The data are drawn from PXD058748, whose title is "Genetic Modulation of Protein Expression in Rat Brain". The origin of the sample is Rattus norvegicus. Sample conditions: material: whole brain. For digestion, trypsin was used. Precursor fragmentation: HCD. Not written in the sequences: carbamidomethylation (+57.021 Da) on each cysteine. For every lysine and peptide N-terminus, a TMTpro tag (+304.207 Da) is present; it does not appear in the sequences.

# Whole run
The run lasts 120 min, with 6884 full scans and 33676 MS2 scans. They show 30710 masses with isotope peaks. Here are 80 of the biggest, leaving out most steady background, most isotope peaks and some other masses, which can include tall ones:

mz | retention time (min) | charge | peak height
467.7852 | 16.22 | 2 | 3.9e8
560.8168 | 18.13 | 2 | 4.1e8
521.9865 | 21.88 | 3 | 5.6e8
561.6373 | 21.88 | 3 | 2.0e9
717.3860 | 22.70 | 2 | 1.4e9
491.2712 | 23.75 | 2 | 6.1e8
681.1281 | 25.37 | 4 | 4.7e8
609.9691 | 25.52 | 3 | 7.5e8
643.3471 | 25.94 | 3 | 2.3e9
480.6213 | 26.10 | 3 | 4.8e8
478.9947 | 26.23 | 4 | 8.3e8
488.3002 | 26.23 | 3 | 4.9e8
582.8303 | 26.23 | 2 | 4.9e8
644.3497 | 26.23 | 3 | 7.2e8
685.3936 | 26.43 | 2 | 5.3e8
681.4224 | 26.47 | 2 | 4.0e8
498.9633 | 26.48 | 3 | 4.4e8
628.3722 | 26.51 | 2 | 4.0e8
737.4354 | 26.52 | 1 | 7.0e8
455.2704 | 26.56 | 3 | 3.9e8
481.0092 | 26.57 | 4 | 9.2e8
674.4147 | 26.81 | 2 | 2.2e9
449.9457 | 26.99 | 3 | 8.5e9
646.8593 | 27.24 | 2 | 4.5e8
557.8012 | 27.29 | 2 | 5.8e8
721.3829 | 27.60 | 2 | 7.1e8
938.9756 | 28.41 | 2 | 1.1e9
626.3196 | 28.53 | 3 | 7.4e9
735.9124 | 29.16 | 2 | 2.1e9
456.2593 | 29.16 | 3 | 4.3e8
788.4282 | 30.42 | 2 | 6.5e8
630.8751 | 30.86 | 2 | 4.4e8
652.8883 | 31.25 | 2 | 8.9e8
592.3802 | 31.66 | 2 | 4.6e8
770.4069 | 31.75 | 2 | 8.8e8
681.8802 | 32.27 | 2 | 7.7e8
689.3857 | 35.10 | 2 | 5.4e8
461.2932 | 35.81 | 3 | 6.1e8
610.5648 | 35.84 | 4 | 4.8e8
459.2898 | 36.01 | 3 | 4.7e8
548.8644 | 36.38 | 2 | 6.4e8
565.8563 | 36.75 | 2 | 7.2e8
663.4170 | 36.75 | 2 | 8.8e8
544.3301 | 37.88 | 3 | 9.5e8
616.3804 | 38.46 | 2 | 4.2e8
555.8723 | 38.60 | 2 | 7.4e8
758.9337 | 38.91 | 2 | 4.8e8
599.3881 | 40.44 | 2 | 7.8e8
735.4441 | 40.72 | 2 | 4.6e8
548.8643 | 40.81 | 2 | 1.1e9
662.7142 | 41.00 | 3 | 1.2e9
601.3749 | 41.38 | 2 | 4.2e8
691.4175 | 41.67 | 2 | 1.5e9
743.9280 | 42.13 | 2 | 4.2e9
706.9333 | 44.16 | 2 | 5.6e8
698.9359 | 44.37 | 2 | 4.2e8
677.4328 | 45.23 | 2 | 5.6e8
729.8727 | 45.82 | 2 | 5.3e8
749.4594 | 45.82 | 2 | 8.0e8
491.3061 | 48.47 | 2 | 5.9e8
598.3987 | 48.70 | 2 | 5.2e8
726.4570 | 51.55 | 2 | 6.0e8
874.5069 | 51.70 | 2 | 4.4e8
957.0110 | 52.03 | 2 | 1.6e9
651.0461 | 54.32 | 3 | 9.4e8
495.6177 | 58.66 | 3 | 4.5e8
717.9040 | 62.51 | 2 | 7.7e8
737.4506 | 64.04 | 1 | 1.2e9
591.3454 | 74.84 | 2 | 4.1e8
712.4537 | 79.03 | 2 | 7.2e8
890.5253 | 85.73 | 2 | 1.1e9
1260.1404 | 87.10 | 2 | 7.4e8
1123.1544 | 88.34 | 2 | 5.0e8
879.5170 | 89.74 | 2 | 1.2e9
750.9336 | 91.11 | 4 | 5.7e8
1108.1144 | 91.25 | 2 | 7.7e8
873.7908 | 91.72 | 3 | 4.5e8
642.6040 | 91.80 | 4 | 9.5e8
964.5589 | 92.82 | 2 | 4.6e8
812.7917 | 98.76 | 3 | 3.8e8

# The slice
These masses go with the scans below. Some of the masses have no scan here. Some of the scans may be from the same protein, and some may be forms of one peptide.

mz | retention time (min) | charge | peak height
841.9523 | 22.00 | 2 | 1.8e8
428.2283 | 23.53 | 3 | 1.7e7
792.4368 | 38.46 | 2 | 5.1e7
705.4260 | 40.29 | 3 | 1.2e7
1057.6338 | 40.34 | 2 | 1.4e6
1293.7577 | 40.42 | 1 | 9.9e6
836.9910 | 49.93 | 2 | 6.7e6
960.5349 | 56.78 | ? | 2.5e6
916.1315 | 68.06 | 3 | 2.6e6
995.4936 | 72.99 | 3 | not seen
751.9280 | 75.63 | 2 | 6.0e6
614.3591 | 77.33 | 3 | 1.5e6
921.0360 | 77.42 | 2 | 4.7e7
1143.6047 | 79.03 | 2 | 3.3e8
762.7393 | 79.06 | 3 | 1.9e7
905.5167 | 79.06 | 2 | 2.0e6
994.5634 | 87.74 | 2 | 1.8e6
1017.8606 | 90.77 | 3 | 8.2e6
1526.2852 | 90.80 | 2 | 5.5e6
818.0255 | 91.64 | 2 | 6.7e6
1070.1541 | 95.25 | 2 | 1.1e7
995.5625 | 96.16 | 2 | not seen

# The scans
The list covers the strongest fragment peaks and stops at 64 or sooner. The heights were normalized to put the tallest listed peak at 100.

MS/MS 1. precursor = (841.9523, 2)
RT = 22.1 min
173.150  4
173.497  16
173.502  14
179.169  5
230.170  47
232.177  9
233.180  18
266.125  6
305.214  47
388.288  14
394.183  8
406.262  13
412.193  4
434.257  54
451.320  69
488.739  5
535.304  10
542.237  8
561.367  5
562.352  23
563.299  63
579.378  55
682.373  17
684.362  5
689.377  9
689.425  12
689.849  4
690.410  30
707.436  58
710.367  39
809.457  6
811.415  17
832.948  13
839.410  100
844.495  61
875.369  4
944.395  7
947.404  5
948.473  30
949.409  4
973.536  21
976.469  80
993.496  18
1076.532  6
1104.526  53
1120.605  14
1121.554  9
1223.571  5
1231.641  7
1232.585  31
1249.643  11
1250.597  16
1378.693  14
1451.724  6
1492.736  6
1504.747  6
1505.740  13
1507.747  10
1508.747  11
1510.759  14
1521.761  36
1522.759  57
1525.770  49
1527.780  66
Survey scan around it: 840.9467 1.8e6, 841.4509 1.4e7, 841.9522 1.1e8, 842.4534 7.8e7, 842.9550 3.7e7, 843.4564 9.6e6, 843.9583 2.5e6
Assigned peaks:
| m/z | ion |
|---|---|
| 266.125 | int. HQ |
| 305.214 | whole tag |
| 394.183 | int. HQQ |
| 406.262 | a1 |
| 434.257 | b1 |
| 451.320 | y1 |
| 488.739 | b5^2 |
| 535.304 | a2 |
| 542.237 | int. FEHQ |
| 561.367 | y2-H2O |
| 562.352 | y2-NH3 |
| 563.299 | b2 |
| 579.378 | y2 |
| 682.373 | a3 |
| 689.425 | y3-H2O |
| 690.410 | y3-NH3 |
| 707.436 | y3 |
| 710.367 | b3 |
| 811.415 | a4 |
| 832.948 | prec-H2O^2 |
| 839.410 | b4 |
| 844.495 | y4 |
| 948.473 | a5 |
| 973.536 | y5 |
| 976.469 | b5 |
| 1076.532 | a6 |
| 1104.526 | b6 |
| 1120.605 | y6 |
| 1231.641 | y7-H2O |
| 1232.585 | b7 |
| 1249.643 | y7 |
Best match: EEFEHQQK
Match confidence: firm, 99%

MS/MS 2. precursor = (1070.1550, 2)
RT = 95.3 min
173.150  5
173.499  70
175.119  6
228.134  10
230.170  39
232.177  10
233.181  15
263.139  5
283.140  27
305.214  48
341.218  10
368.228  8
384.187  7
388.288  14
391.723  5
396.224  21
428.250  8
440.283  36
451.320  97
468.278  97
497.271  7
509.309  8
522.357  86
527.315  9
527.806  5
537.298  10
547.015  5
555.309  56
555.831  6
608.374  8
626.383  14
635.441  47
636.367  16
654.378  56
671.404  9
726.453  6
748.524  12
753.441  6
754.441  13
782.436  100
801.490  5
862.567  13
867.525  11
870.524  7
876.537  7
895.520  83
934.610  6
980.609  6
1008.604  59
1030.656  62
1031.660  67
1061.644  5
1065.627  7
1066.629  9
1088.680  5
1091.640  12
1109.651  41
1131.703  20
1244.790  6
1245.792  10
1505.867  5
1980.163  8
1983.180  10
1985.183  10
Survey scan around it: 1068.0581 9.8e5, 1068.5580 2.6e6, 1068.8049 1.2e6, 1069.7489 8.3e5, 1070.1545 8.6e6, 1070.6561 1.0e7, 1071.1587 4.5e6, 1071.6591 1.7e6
Assigned peaks:
| m/z | ion |
|---|---|
| 228.134 | int. VQ |
| 283.140 | int. PAN |
| 305.214 | whole tag |
| 341.218 | int. VQL |
| 384.187 | int. TPAN |
| 396.224 | int. PANL |
| 428.250 | int. SVQL |
| 440.283 | a1 |
| 451.320 | y1 |
| 468.278 | b1 |
| 509.309 | int. PANLL |
| 522.357 | y2 |
| 527.315 | a2 |
| 537.298 | b2-H2O |
| 555.309 | b2 |
| 626.383 | a3 |
| 635.441 | y3 |
| 636.367 | b3-H2O |
| 654.378 | b3 |
| 748.524 | y4 |
| 754.441 | a4 |
| 782.436 | b4 |
| 862.567 | y5 |
| 867.525 | a5 |
| 895.520 | b5 |
| 980.609 | a6 |
| 1008.604 | b6 |
| 1030.656 | y7 |
| 1031.660 | y7 isotope |
| 1061.644 | prec-NH3^2 |
| 1091.640 | b7-H2O |
| 1109.651 | b7 |
| 1131.703 | y8 |
| 1244.790 | y9 |
Best match: YSVQLLTPANLLAK
Match confidence: firm, 99%

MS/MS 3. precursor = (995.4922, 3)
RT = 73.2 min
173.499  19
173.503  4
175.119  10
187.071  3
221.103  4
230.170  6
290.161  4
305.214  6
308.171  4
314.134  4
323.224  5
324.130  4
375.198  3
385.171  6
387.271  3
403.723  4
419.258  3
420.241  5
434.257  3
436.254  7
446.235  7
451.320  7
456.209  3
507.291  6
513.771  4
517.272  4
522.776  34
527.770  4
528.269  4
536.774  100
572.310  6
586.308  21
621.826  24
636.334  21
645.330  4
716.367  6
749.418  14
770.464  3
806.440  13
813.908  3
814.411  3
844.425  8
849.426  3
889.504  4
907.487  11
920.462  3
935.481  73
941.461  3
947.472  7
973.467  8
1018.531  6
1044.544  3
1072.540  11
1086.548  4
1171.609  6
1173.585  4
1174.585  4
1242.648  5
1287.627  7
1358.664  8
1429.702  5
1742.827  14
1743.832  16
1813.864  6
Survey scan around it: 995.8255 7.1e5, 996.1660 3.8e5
Assigned peaks:
| m/z | ion |
|---|---|
| 175.119 | y1 |
| 187.071 | int. GE |
| 305.214 | whole tag |
| 308.171 | int. HVA |
| 314.134 | int. PSE |
| 324.130 | int. GEH |
| 375.198 | y3 |
| 385.171 | int. APSE |
| 436.254 | b1 |
| 446.235 | y4 |
| 456.209 | int. PSEAA |
| 507.291 | b2 |
| 517.272 | y5 |
| 527.770 | b7-H2O^2 |
| 528.269 | b7-H2O^2 isotope |
| 536.774 | b7^2 |
| 586.308 | b8^2 |
| 621.826 | b9^2 |
| 636.334 | b3 |
| 645.330 | y6 |
| 716.367 | y7 |
| 749.418 | b4 |
| 806.440 | b5 |
| 813.908 | b13^2 |
| 814.411 | b13^2 isotope |
| 844.425 | y8 |
| 849.426 | b14^2 |
| 907.487 | a6 |
| 935.481 | b6 |
| 973.467 | y9 |
| 1044.544 | a7 |
| 1072.540 | b7 |
| 1086.548 | y10 |
| 1171.609 | b8 |
| 1173.585 | y11 |
| 1174.585 | y11 isotope |
| 1242.648 | b9 |
| 1287.627 | y12 |
| 1358.664 | y13 |
| 1429.702 | y14 |
| 1742.827 | y17 |
| 1743.832 | y17 isotope |
| 1813.864 | y18 |
Best match: MAEIGEHVAPSEAANSLEQAQAAAER
Match confidence: firm, 99%

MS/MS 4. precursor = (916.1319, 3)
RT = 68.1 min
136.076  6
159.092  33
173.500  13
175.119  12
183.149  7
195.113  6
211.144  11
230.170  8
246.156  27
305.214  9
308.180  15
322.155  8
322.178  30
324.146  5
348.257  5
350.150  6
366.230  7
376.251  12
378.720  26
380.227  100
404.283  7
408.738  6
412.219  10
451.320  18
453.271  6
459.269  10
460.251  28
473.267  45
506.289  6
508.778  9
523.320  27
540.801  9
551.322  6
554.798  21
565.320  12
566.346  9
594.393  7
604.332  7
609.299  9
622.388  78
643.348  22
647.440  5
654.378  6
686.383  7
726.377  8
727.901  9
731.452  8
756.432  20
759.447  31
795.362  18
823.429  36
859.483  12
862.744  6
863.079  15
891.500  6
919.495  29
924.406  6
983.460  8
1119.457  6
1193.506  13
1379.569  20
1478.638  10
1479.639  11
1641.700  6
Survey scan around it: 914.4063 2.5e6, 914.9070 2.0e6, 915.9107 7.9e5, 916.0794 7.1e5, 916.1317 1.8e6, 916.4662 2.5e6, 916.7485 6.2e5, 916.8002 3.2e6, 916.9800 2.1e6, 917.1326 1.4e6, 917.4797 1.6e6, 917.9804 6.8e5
Assigned peaks:
| m/z | ion |
|---|---|
| 136.076 | immonium Y |
| 305.214 | whole tag |
| 322.178 | b3^2 |
| 378.720 | b4^2 |
| 412.219 | y4^2 |
| 451.320 | y1 |
| 453.271 | int. PLIE |
| 460.251 | b5^2 |
| 506.289 | b2 |
| 508.778 | b6^2 |
| 565.320 | b7^2 |
| 566.346 | y2 |
| 643.348 | b3 |
| 686.383 | b9^2 |
| 726.377 | y3 |
| 727.901 | b10-H2O^2 |
| 756.432 | b4 |
| 823.429 | y4 |
| 891.500 | a5 |
| 919.495 | b5 |
| 983.460 | y5 |
Best match: NSHLYPLIETQYCPCDK
Match confidence: firm, 99%

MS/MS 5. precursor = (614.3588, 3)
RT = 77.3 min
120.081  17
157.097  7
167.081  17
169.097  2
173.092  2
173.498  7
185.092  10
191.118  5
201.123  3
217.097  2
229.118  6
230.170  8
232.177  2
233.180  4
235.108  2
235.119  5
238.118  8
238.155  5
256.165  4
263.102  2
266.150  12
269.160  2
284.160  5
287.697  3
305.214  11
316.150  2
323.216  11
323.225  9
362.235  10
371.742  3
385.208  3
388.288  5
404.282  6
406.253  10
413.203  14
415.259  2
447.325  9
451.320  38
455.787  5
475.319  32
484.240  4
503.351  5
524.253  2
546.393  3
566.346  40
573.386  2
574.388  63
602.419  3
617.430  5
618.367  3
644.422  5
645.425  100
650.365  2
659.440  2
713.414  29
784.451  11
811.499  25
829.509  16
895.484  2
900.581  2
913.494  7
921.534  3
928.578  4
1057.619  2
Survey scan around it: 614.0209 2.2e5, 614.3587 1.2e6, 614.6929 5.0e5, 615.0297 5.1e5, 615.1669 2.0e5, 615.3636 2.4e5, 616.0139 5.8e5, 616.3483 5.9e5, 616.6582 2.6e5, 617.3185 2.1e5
Assigned peaks:
| m/z | ion |
|---|---|
| 120.081 | immonium F |
| 157.097 | int. PS-CO |
| 167.081 | int. PS-H2O |
| 169.097 | int. AP |
| 185.092 | int. PS |
| 201.123 | int. VE-CO |
| 229.118 | int. VE |
| 235.108 | int. FD-CO |
| 263.102 | int. FD |
| 266.150 | int. PSV-H2O |
| 284.160 | int. PSV |
| 305.214 | whole tag |
| 316.150 | int. SVE |
| 362.235 | b1 |
| 413.203 | int. PSVE |
| 447.325 | a2 |
| 451.320 | y1 |
| 475.319 | b2 |
| 484.240 | int. PSVEA |
| 546.393 | a3 |
| 566.346 | y2 |
| 574.388 | b3 |
| 617.430 | a4 |
| 645.425 | b4 |
| 713.414 | y3 |
| 784.451 | y4 |
| 811.499 | b6-H2O |
| 829.509 | b6 |
| 895.484 | y5-H2O |
| 900.581 | a7 |
| 913.494 | y5 |
| 928.578 | b7 |
| 1057.619 | b8 |
Best match: GIVAPSVEAFDK
Match confidence: firm, 99%

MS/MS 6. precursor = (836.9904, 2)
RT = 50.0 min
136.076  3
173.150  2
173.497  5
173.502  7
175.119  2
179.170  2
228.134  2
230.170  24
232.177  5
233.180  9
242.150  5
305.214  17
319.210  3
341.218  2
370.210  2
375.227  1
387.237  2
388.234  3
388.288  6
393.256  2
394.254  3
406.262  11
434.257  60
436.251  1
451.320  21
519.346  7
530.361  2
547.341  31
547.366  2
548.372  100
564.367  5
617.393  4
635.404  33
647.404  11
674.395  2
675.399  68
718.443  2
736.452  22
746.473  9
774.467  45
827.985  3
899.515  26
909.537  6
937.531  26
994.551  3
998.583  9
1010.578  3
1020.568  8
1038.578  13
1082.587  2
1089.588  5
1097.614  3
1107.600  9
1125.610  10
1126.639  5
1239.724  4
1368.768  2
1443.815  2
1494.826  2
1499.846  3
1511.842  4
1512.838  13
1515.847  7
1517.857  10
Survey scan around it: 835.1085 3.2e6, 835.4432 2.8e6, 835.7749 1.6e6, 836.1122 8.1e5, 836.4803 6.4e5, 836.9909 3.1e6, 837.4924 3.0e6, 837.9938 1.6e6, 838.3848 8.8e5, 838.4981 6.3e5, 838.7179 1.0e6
Assigned peaks:
| m/z | ion |
|---|---|
| 136.076 | immonium Y |
| 228.134 | int. QV |
| 242.150 | int. LQ |
| 305.214 | whole tag |
| 341.218 | int. LQV |
| 406.262 | a1 |
| 434.257 | b1 |
| 451.320 | y1 |
| 519.346 | a2 |
| 530.361 | y2-H2O |
| 547.341 | b2 |
| 548.372 | y2 |
| 617.393 | y3-H2O |
| 635.404 | y3 |
| 647.404 | a3 |
| 675.399 | b3 |
| 718.443 | y4-H2O |
| 736.452 | y4 |
| 746.473 | a4 |
| 774.467 | b4 |
| 827.985 | prec-H2O^2 |
| 899.515 | y5 |
| 909.537 | a5 |
| 937.531 | b5 |
| 998.583 | y6 |
| 1010.578 | a6 |
| 1020.568 | b6-H2O |
| 1038.578 | b6 |
| 1097.614 | a7 |
| 1107.600 | b7-H2O |
| 1125.610 | b7 |
| 1126.639 | y7 |
| 1239.724 | y8 |
Best match: ELQVYTSPK
Match confidence: firm, 99%

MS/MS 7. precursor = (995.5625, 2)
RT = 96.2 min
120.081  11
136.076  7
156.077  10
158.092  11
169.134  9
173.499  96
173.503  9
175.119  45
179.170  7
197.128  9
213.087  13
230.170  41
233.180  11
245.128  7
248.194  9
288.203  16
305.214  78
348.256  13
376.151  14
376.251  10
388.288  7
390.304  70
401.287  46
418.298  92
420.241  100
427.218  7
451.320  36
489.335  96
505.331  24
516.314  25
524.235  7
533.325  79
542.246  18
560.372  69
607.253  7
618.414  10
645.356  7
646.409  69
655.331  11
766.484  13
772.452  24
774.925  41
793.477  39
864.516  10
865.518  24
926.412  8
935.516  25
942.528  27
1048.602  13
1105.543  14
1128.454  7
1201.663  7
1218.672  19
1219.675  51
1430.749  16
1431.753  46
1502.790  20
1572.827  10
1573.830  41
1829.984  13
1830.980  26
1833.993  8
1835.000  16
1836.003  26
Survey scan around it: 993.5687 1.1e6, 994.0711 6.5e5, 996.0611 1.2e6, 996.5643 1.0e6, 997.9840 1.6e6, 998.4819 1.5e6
Assigned peaks:
| m/z | ion |
|---|---|
| 136.076 | immonium Y |
| 158.092 | y1-NH3 |
| 175.119 | y1 |
| 288.203 | y2 |
| 305.214 | whole tag |
| 376.151 | int. PDY |
| 390.304 | a1 |
| 401.287 | y3 |
| 418.298 | b1 |
| 427.218 | int. PTVE |
| 489.335 | b2 |
| 516.314 | y4 |
| 542.246 | int. PTVED |
| 560.372 | b3 |
| 645.356 | y5 |
| 655.331 | int. PTVEDI |
| 772.452 | b5 |
| 935.516 | b6 |
| 942.528 | y8 |
| 1048.602 | b7 |
| 1218.672 | y10 |
| 1430.749 | y12 |
| 1572.827 | y14 |
Best match: IAAPDYIPTVEDILR
Match confidence: firm, 99%

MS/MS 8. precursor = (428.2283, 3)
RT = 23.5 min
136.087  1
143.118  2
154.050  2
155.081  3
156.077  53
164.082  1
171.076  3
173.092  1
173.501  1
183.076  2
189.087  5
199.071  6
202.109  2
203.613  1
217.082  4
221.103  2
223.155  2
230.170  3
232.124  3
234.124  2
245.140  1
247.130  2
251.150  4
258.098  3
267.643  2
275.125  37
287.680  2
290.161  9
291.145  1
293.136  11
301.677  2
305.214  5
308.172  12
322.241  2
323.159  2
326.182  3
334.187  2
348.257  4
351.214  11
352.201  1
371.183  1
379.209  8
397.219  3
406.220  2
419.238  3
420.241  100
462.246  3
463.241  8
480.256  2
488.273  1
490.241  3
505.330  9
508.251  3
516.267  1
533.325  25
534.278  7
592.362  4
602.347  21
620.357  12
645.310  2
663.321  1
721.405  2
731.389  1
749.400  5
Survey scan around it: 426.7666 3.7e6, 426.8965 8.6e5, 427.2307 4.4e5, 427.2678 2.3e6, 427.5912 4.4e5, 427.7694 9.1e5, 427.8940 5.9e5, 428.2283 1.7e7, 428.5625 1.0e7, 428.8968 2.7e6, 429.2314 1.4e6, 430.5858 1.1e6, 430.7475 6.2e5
Assigned peaks:
| m/z | ion |
|---|---|
| 156.077 | y1 |
| 189.087 | int. SE-CO |
| 199.071 | int. SE-H2O |
| 203.613 | y3^2 |
| 217.082 | int. SE |
| 223.155 | int. LH-CO |
| 232.124 | y4^2 |
| 251.150 | int. LH |
| 267.643 | y5^2 |
| 275.125 | y2-H2O |
| 293.136 | y2 |
| 305.214 | whole tag |
| 308.172 | int. GLH |
| 323.159 | y6-H2O^2 |
| 379.209 | int. AGLH |
| 406.220 | y3 |
| 420.241 | b1 |
| 463.241 | y4 |
| 505.330 | a2 |
| 533.325 | b2 |
| 534.278 | y5 |
| 592.362 | a3 |
| 602.347 | b3-H2O |
| 620.357 | b3 |
| 645.310 | y6-H2O |
| 663.321 | y6 |
| 721.405 | a4 |
| 731.389 | b4-H2O |
| 749.400 | b4 |
Best match: DLSEAGLHH
Match confidence: firm, 99%

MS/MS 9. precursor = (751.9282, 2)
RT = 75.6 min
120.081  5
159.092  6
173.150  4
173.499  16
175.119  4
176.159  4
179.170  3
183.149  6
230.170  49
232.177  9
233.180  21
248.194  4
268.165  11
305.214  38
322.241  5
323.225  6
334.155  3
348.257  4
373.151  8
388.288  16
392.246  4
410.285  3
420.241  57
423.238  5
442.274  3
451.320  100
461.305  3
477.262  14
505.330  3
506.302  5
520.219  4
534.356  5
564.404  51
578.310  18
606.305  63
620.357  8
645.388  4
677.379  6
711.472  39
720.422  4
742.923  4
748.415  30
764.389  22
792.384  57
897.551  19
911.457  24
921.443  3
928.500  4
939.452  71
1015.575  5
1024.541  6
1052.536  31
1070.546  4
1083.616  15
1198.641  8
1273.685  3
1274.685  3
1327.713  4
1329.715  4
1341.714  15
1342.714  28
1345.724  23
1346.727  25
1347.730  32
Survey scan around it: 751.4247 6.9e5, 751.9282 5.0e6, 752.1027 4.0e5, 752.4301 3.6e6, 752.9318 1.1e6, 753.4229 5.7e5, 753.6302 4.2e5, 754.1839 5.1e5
Assigned peaks:
| m/z | ion |
|---|---|
| 120.081 | immonium F |
| 159.092 | immonium W |
| 305.214 | whole tag |
| 334.155 | int. WF |
| 373.151 | int. GEW |
| 392.246 | a1 |
| 420.241 | b1 |
| 451.320 | y1 |
| 477.262 | b2 |
| 520.219 | int. GEWF |
| 564.404 | y2 |
| 578.310 | a3 |
| 606.305 | b3 |
| 711.472 | y3 |
| 742.923 | prec-H2O^2 |
| 764.389 | a4 |
| 792.384 | b4 |
| 897.551 | y4 |
| 911.457 | a5 |
| 921.443 | b5-H2O |
| 939.452 | b5 |
| 1024.541 | a6 |
| 1052.536 | b6 |
| 1083.616 | y6 |
Best match: DGEWFIK
Match confidence: firm, 99%

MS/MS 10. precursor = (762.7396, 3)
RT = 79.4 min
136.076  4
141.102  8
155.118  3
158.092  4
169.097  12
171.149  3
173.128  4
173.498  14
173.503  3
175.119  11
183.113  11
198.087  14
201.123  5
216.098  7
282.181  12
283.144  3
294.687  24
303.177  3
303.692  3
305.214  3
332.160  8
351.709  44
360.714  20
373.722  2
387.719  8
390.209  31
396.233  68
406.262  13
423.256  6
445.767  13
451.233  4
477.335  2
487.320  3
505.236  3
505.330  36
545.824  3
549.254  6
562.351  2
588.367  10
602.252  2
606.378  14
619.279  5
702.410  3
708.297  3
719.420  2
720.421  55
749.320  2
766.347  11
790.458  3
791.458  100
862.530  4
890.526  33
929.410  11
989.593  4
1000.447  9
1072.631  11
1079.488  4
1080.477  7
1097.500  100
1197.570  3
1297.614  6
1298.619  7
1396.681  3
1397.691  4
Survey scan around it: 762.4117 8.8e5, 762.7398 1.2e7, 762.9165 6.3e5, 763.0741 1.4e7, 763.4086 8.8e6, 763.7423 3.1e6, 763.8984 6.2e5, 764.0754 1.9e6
Assigned peaks:
| m/z | ion |
|---|---|
| 136.076 | immonium Y |
| 141.102 | int. PA-CO |
| 158.092 | y1-NH3 |
| 169.097 | int. PA |
| 173.128 | int. VT-CO |
| 175.119 | y1 |
| 183.113 | int. VT-H2O |
| 198.087 | int. TN-H2O |
| 201.123 | int. VT |
| 216.098 | int. TN |
| 303.177 | y2 |
| 305.214 | whole tag |
| 332.160 | int. PAY |
| 390.209 | y3 |
| 406.262 | b1 |
| 477.335 | a2 |
| 487.320 | b2-H2O |
| 505.236 | y4 |
| 505.330 | b2 |
| 549.254 | y9^2 |
| 588.367 | b3-H2O |
| 602.252 | y5-NH3 |
| 606.378 | b3 |
| 619.279 | y5 |
| 702.410 | b4-H2O |
| 708.297 | int. PAYFND |
| 720.421 | b4 |
| 749.320 | y6-NH3 |
| 766.347 | y6 |
| 791.458 | b5 |
| 862.530 | a6 |
| 890.526 | b6 |
| 929.410 | y7 |
| 989.593 | b7 |
| 1000.447 | y8 |
| 1072.631 | b8-H2O |
| 1079.488 | y9-H2O |
| 1080.477 | y9-NH3 |
| 1097.500 | y9 |
| 1297.614 | y11 |
| 1298.619 | y11 isotope |
| 1396.681 | y12 |
| 1397.691 | y12 isotope |
Best match: TVTNAVVTVPAYFNDSQR
Match confidence: firm, 99%

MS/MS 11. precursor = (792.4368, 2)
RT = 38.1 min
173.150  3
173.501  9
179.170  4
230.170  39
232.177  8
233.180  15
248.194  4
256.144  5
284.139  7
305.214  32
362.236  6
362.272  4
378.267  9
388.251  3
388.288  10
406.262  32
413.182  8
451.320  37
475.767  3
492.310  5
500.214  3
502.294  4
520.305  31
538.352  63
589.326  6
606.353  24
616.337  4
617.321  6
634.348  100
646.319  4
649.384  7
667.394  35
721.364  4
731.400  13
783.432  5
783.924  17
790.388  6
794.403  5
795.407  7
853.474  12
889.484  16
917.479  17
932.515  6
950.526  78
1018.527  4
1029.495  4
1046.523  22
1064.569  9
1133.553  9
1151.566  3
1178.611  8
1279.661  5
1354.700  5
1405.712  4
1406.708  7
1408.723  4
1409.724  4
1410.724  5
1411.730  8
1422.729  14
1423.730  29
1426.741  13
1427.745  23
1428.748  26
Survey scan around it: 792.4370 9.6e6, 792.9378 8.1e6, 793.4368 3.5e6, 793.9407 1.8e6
Assigned peaks:
| m/z | ion |
|---|---|
| 256.144 | int. PW-CO |
| 284.139 | int. PW |
| 305.214 | whole tag |
| 378.267 | a1 |
| 406.262 | b1 |
| 413.182 | int. PWE |
| 451.320 | y1 |
| 475.767 | y5^2 |
| 492.310 | a2 |
| 500.214 | int. PWES |
| 502.294 | b2-H2O |
| 520.305 | b2 |
| 538.352 | y2 |
| 606.353 | a3 |
| 616.337 | b3-H2O |
| 617.321 | b3-NH3 |
| 634.348 | b3 |
| 649.384 | y3-H2O |
| 667.394 | y3 |
| 731.400 | b4 |
| 783.432 | prec-H2O^2 |
| 783.924 | prec-NH3^2 |
| 853.474 | y4 |
| 889.484 | a5 |
| 917.479 | b5 |
| 932.515 | y5-H2O |
| 950.526 | y5 |
| 1018.527 | a6 |
| 1029.495 | b6-NH3 |
| 1046.523 | b6 |
| 1064.569 | y6 |
| 1133.553 | b7 |
| 1178.611 | y7 |
Best match: TNNPWESK
Match confidence: firm, 99%

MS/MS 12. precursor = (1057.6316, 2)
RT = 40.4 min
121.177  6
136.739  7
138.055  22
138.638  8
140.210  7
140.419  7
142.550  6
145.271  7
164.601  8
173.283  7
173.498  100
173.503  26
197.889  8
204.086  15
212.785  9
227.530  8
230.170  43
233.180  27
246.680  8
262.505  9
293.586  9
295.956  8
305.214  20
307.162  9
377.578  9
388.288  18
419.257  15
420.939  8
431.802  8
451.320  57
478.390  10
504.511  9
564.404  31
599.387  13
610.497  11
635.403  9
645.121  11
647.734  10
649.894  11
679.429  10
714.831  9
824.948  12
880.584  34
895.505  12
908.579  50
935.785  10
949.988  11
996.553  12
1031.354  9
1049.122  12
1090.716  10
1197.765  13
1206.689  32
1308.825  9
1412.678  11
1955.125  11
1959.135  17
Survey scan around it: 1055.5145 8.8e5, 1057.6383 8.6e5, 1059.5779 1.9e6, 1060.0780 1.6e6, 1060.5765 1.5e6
Assigned peaks:
| m/z | ion |
|---|---|
| 305.214 | whole tag |
| 419.257 | b1 |
| 451.320 | y1 |
| 564.404 | y2 |
| 679.429 | y3 |
| 880.584 | a3 |
| 895.505 | y5 |
| 908.579 | b3 |
| 996.553 | y6 |
| 1049.122 | prec-NH3^2 |
| 1206.689 | y8 |
Best match: NGKPITSEDIK
Match confidence: firm, 99%

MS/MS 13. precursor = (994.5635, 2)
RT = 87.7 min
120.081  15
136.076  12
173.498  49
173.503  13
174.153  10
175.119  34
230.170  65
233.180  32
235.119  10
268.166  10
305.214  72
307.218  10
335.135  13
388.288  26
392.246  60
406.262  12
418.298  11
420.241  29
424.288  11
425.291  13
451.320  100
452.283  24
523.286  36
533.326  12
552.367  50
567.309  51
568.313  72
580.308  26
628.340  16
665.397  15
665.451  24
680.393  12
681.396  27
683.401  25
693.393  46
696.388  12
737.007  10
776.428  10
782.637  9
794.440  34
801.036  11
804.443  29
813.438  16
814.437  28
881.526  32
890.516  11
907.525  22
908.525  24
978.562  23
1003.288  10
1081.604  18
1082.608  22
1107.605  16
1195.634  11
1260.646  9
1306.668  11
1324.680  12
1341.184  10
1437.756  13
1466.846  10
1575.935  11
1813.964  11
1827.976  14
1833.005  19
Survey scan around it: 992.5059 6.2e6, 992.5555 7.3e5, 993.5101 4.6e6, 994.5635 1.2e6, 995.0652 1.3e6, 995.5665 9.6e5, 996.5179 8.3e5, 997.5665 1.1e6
Assigned peaks:
| m/z | ion |
|---|---|
| 305.214 | whole tag |
| 392.246 | b1 |
| 451.320 | y1 |
| 523.286 | b2 |
| 552.367 | y2 |
| 580.308 | b3 |
| 665.397 | a4 |
| 665.451 | y3 |
| 693.393 | b4 |
| 776.428 | b5-H2O |
| 794.440 | b5 |
| 881.526 | y5 |
| 907.525 | b6 |
| 908.525 | b6 isotope |
| 978.562 | b7 |
| 1081.604 | y7 |
| 1082.608 | y7 isotope |
| 1107.605 | b8 |
Best match: SMGLTLAESELTK
Match confidence: firm, 99%

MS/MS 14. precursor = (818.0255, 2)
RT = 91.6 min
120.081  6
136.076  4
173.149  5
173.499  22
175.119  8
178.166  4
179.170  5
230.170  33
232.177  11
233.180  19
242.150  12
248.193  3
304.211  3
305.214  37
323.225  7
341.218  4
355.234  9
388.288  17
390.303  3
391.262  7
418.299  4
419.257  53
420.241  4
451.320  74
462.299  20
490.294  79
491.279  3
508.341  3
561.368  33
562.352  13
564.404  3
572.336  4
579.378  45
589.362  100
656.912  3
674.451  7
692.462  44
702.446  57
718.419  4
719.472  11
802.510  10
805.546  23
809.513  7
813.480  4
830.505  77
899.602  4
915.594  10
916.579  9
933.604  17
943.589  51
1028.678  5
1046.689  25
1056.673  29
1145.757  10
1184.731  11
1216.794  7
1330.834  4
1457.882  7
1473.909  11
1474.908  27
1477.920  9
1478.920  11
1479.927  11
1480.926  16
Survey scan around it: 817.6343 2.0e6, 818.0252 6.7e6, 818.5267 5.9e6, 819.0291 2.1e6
Assigned peaks:
| m/z | ion |
|---|---|
| 242.150 | int. LQ |
| 305.214 | whole tag |
| 341.218 | int. VLQ |
| 355.234 | int. LQL |
| 391.262 | a1 |
| 419.257 | b1 |
| 451.320 | y1 |
| 462.299 | a2 |
| 490.294 | b2 |
| 561.368 | a3 |
| 562.352 | y2-NH3 |
| 572.336 | b3-NH3 |
| 579.378 | y2 |
| 589.362 | b3 |
| 674.451 | y3-H2O |
| 692.462 | y3 |
| 702.446 | b4 |
| 802.510 | a5 |
| 805.546 | y4 |
| 809.513 | prec-NH3^2 |
| 813.480 | b5-NH3 |
| 830.505 | b5 |
| 915.594 | a6 |
| 916.579 | y5-NH3 |
| 933.604 | y5 |
| 943.589 | b6 |
| 1028.678 | a7 |
| 1046.689 | y6 |
| 1056.673 | b7 |
| 1145.757 | y7 |
| 1184.731 | b8 |
| 1216.794 | y8 |
Best match: NAVLQLLQK
Match confidence: firm, 99%

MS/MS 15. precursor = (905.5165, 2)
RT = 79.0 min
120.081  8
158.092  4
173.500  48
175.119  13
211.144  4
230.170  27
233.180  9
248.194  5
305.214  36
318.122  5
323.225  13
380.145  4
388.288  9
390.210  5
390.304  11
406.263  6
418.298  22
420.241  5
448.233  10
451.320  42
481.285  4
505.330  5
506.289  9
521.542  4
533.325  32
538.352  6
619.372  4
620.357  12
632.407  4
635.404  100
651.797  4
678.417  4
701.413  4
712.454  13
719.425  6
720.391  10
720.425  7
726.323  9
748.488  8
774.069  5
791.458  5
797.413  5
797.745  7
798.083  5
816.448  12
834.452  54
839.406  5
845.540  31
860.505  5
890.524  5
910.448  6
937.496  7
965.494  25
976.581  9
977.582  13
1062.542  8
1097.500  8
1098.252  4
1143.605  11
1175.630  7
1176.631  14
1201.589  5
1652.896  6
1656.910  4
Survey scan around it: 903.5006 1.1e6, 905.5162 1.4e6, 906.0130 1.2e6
Assigned peaks:
| m/z | ion |
|---|---|
| 211.144 | int. PL |
| 305.214 | whole tag |
| 390.304 | a1 |
| 418.298 | b1 |
| 451.320 | y1 |
| 505.330 | a2 |
| 533.325 | b2 |
| 538.352 | y2 |
| 620.357 | b3 |
| 635.404 | y3 |
| 701.413 | b4-H2O |
| 719.425 | b4 |
| 748.488 | y4 |
| 816.448 | b5-H2O |
| 834.452 | b5 |
| 845.540 | y5 |
| 937.496 | a6 |
| 965.494 | b6 |
| 976.581 | y6 |
| 1062.542 | b7 |
| 1175.630 | b8 |
Best match: LDSVDMPLPSK
Match confidence: firm, 99%

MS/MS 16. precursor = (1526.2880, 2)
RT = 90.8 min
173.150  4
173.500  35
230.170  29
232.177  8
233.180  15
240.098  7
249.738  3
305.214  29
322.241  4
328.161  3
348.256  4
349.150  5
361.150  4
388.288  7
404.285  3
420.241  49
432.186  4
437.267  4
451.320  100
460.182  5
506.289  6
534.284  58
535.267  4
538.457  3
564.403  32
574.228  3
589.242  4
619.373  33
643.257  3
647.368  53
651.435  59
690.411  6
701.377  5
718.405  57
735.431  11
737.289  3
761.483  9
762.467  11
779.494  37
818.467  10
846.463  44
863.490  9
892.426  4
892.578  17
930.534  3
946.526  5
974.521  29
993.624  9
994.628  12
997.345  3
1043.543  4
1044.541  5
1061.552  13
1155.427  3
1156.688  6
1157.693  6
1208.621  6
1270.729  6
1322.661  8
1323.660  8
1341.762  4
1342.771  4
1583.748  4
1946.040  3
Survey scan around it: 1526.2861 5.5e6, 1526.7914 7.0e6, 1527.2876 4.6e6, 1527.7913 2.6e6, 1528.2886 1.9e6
Assigned peaks:
| m/z | ion |
|---|---|
| 305.214 | whole tag |
| 328.161 | int. AQQ |
| 349.150 | int. SFN |
| 420.241 | b1 |
| 451.320 | y1 |
| 460.182 | int. MEQA |
| 506.289 | a2 |
| 534.284 | b2 |
| 564.403 | y2 |
| 619.373 | a3 |
| 647.368 | b3 |
| 651.435 | y3 |
| 690.411 | a4 |
| 701.377 | b4-NH3 |
| 718.405 | b4 |
| 761.483 | y4-H2O |
| 762.467 | y4-NH3 |
| 779.494 | y4 |
| 818.467 | a5 |
| 846.463 | b5 |
| 892.578 | y5 |
| 946.526 | a6 |
| 974.521 | b6 |
| 993.624 | y6 |
| 1043.543 | b7-H2O |
| 1061.552 | b7 |
| 1156.688 | y7 |
| 1157.693 | y7 isotope |
| 1208.621 | b8 |
| 1270.729 | y8 |
| 1322.661 | b9 |
| 1323.660 | b9 isotope |
| 1341.762 | y9 |
| 1342.771 | y9 isotope |
Best match: DNLAQQSFNMEQANYTIQSLK
Match confidence: firm, 99%

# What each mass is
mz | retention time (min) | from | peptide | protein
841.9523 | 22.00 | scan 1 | EEFEHQQK | Hspa8
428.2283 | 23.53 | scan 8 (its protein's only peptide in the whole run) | DLSEAGLHH | Iqsec1 (rests on one peptide)
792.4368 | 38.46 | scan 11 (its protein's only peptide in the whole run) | TNNPWESK | Mt-atp8 (rests on one peptide)
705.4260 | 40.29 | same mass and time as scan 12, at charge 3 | NGKPITSEDIK | Pfkm
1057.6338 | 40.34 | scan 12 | NGKPITSEDIK | Pfkm
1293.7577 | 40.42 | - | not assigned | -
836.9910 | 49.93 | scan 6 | ELQVYTSPK | Vcam1
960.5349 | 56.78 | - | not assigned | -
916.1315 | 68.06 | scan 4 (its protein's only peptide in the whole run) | NSHLYPLIETQYCPCDK | Thsd7a (rests on one peptide)
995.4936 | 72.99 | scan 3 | MAEIGEHVAPSEAANSLEQAQAAAER | Cad
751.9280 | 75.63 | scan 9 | DGEWFIK | Dlgap3
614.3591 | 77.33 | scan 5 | GIVAPSVEAFDK | Cap2
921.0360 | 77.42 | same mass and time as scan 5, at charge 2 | GIVAPSVEAFDK | Cap2
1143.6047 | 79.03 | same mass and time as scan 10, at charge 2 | TVTNAVVTVPAYFNDSQR | Hspa8
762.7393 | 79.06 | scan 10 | TVTNAVVTVPAYFNDSQR | Hspa8
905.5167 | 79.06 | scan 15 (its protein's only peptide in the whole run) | LDSVDMPLPSK | Dlgap4 (rests on one peptide)
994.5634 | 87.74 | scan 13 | SMGLTLAESELTK | Arhgef12
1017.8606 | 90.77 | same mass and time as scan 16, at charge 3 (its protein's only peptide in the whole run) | DNLAQQSFNMEQANYTIQSLK | Chmp5 (rests on one peptide)
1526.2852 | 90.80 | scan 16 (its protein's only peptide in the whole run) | DNLAQQSFNMEQANYTIQSLK | Chmp5 (rests on one peptide)
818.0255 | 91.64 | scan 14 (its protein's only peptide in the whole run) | NAVLQLLQK | Phldb1 (rests on one peptide)
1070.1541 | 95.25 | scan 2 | YSVQLLTPANLLAK | Ruvbl1
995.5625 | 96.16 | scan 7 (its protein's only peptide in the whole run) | IAAPDYIPTVEDILR | Gnaz (rests on one peptide)

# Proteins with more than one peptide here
- Scans 1 and 10: 2 peptides of Heat shock cognate 71 kDa protein (Hspa8, P63018). These scans cover residues 138-155 and 590-597 of its 646 residues.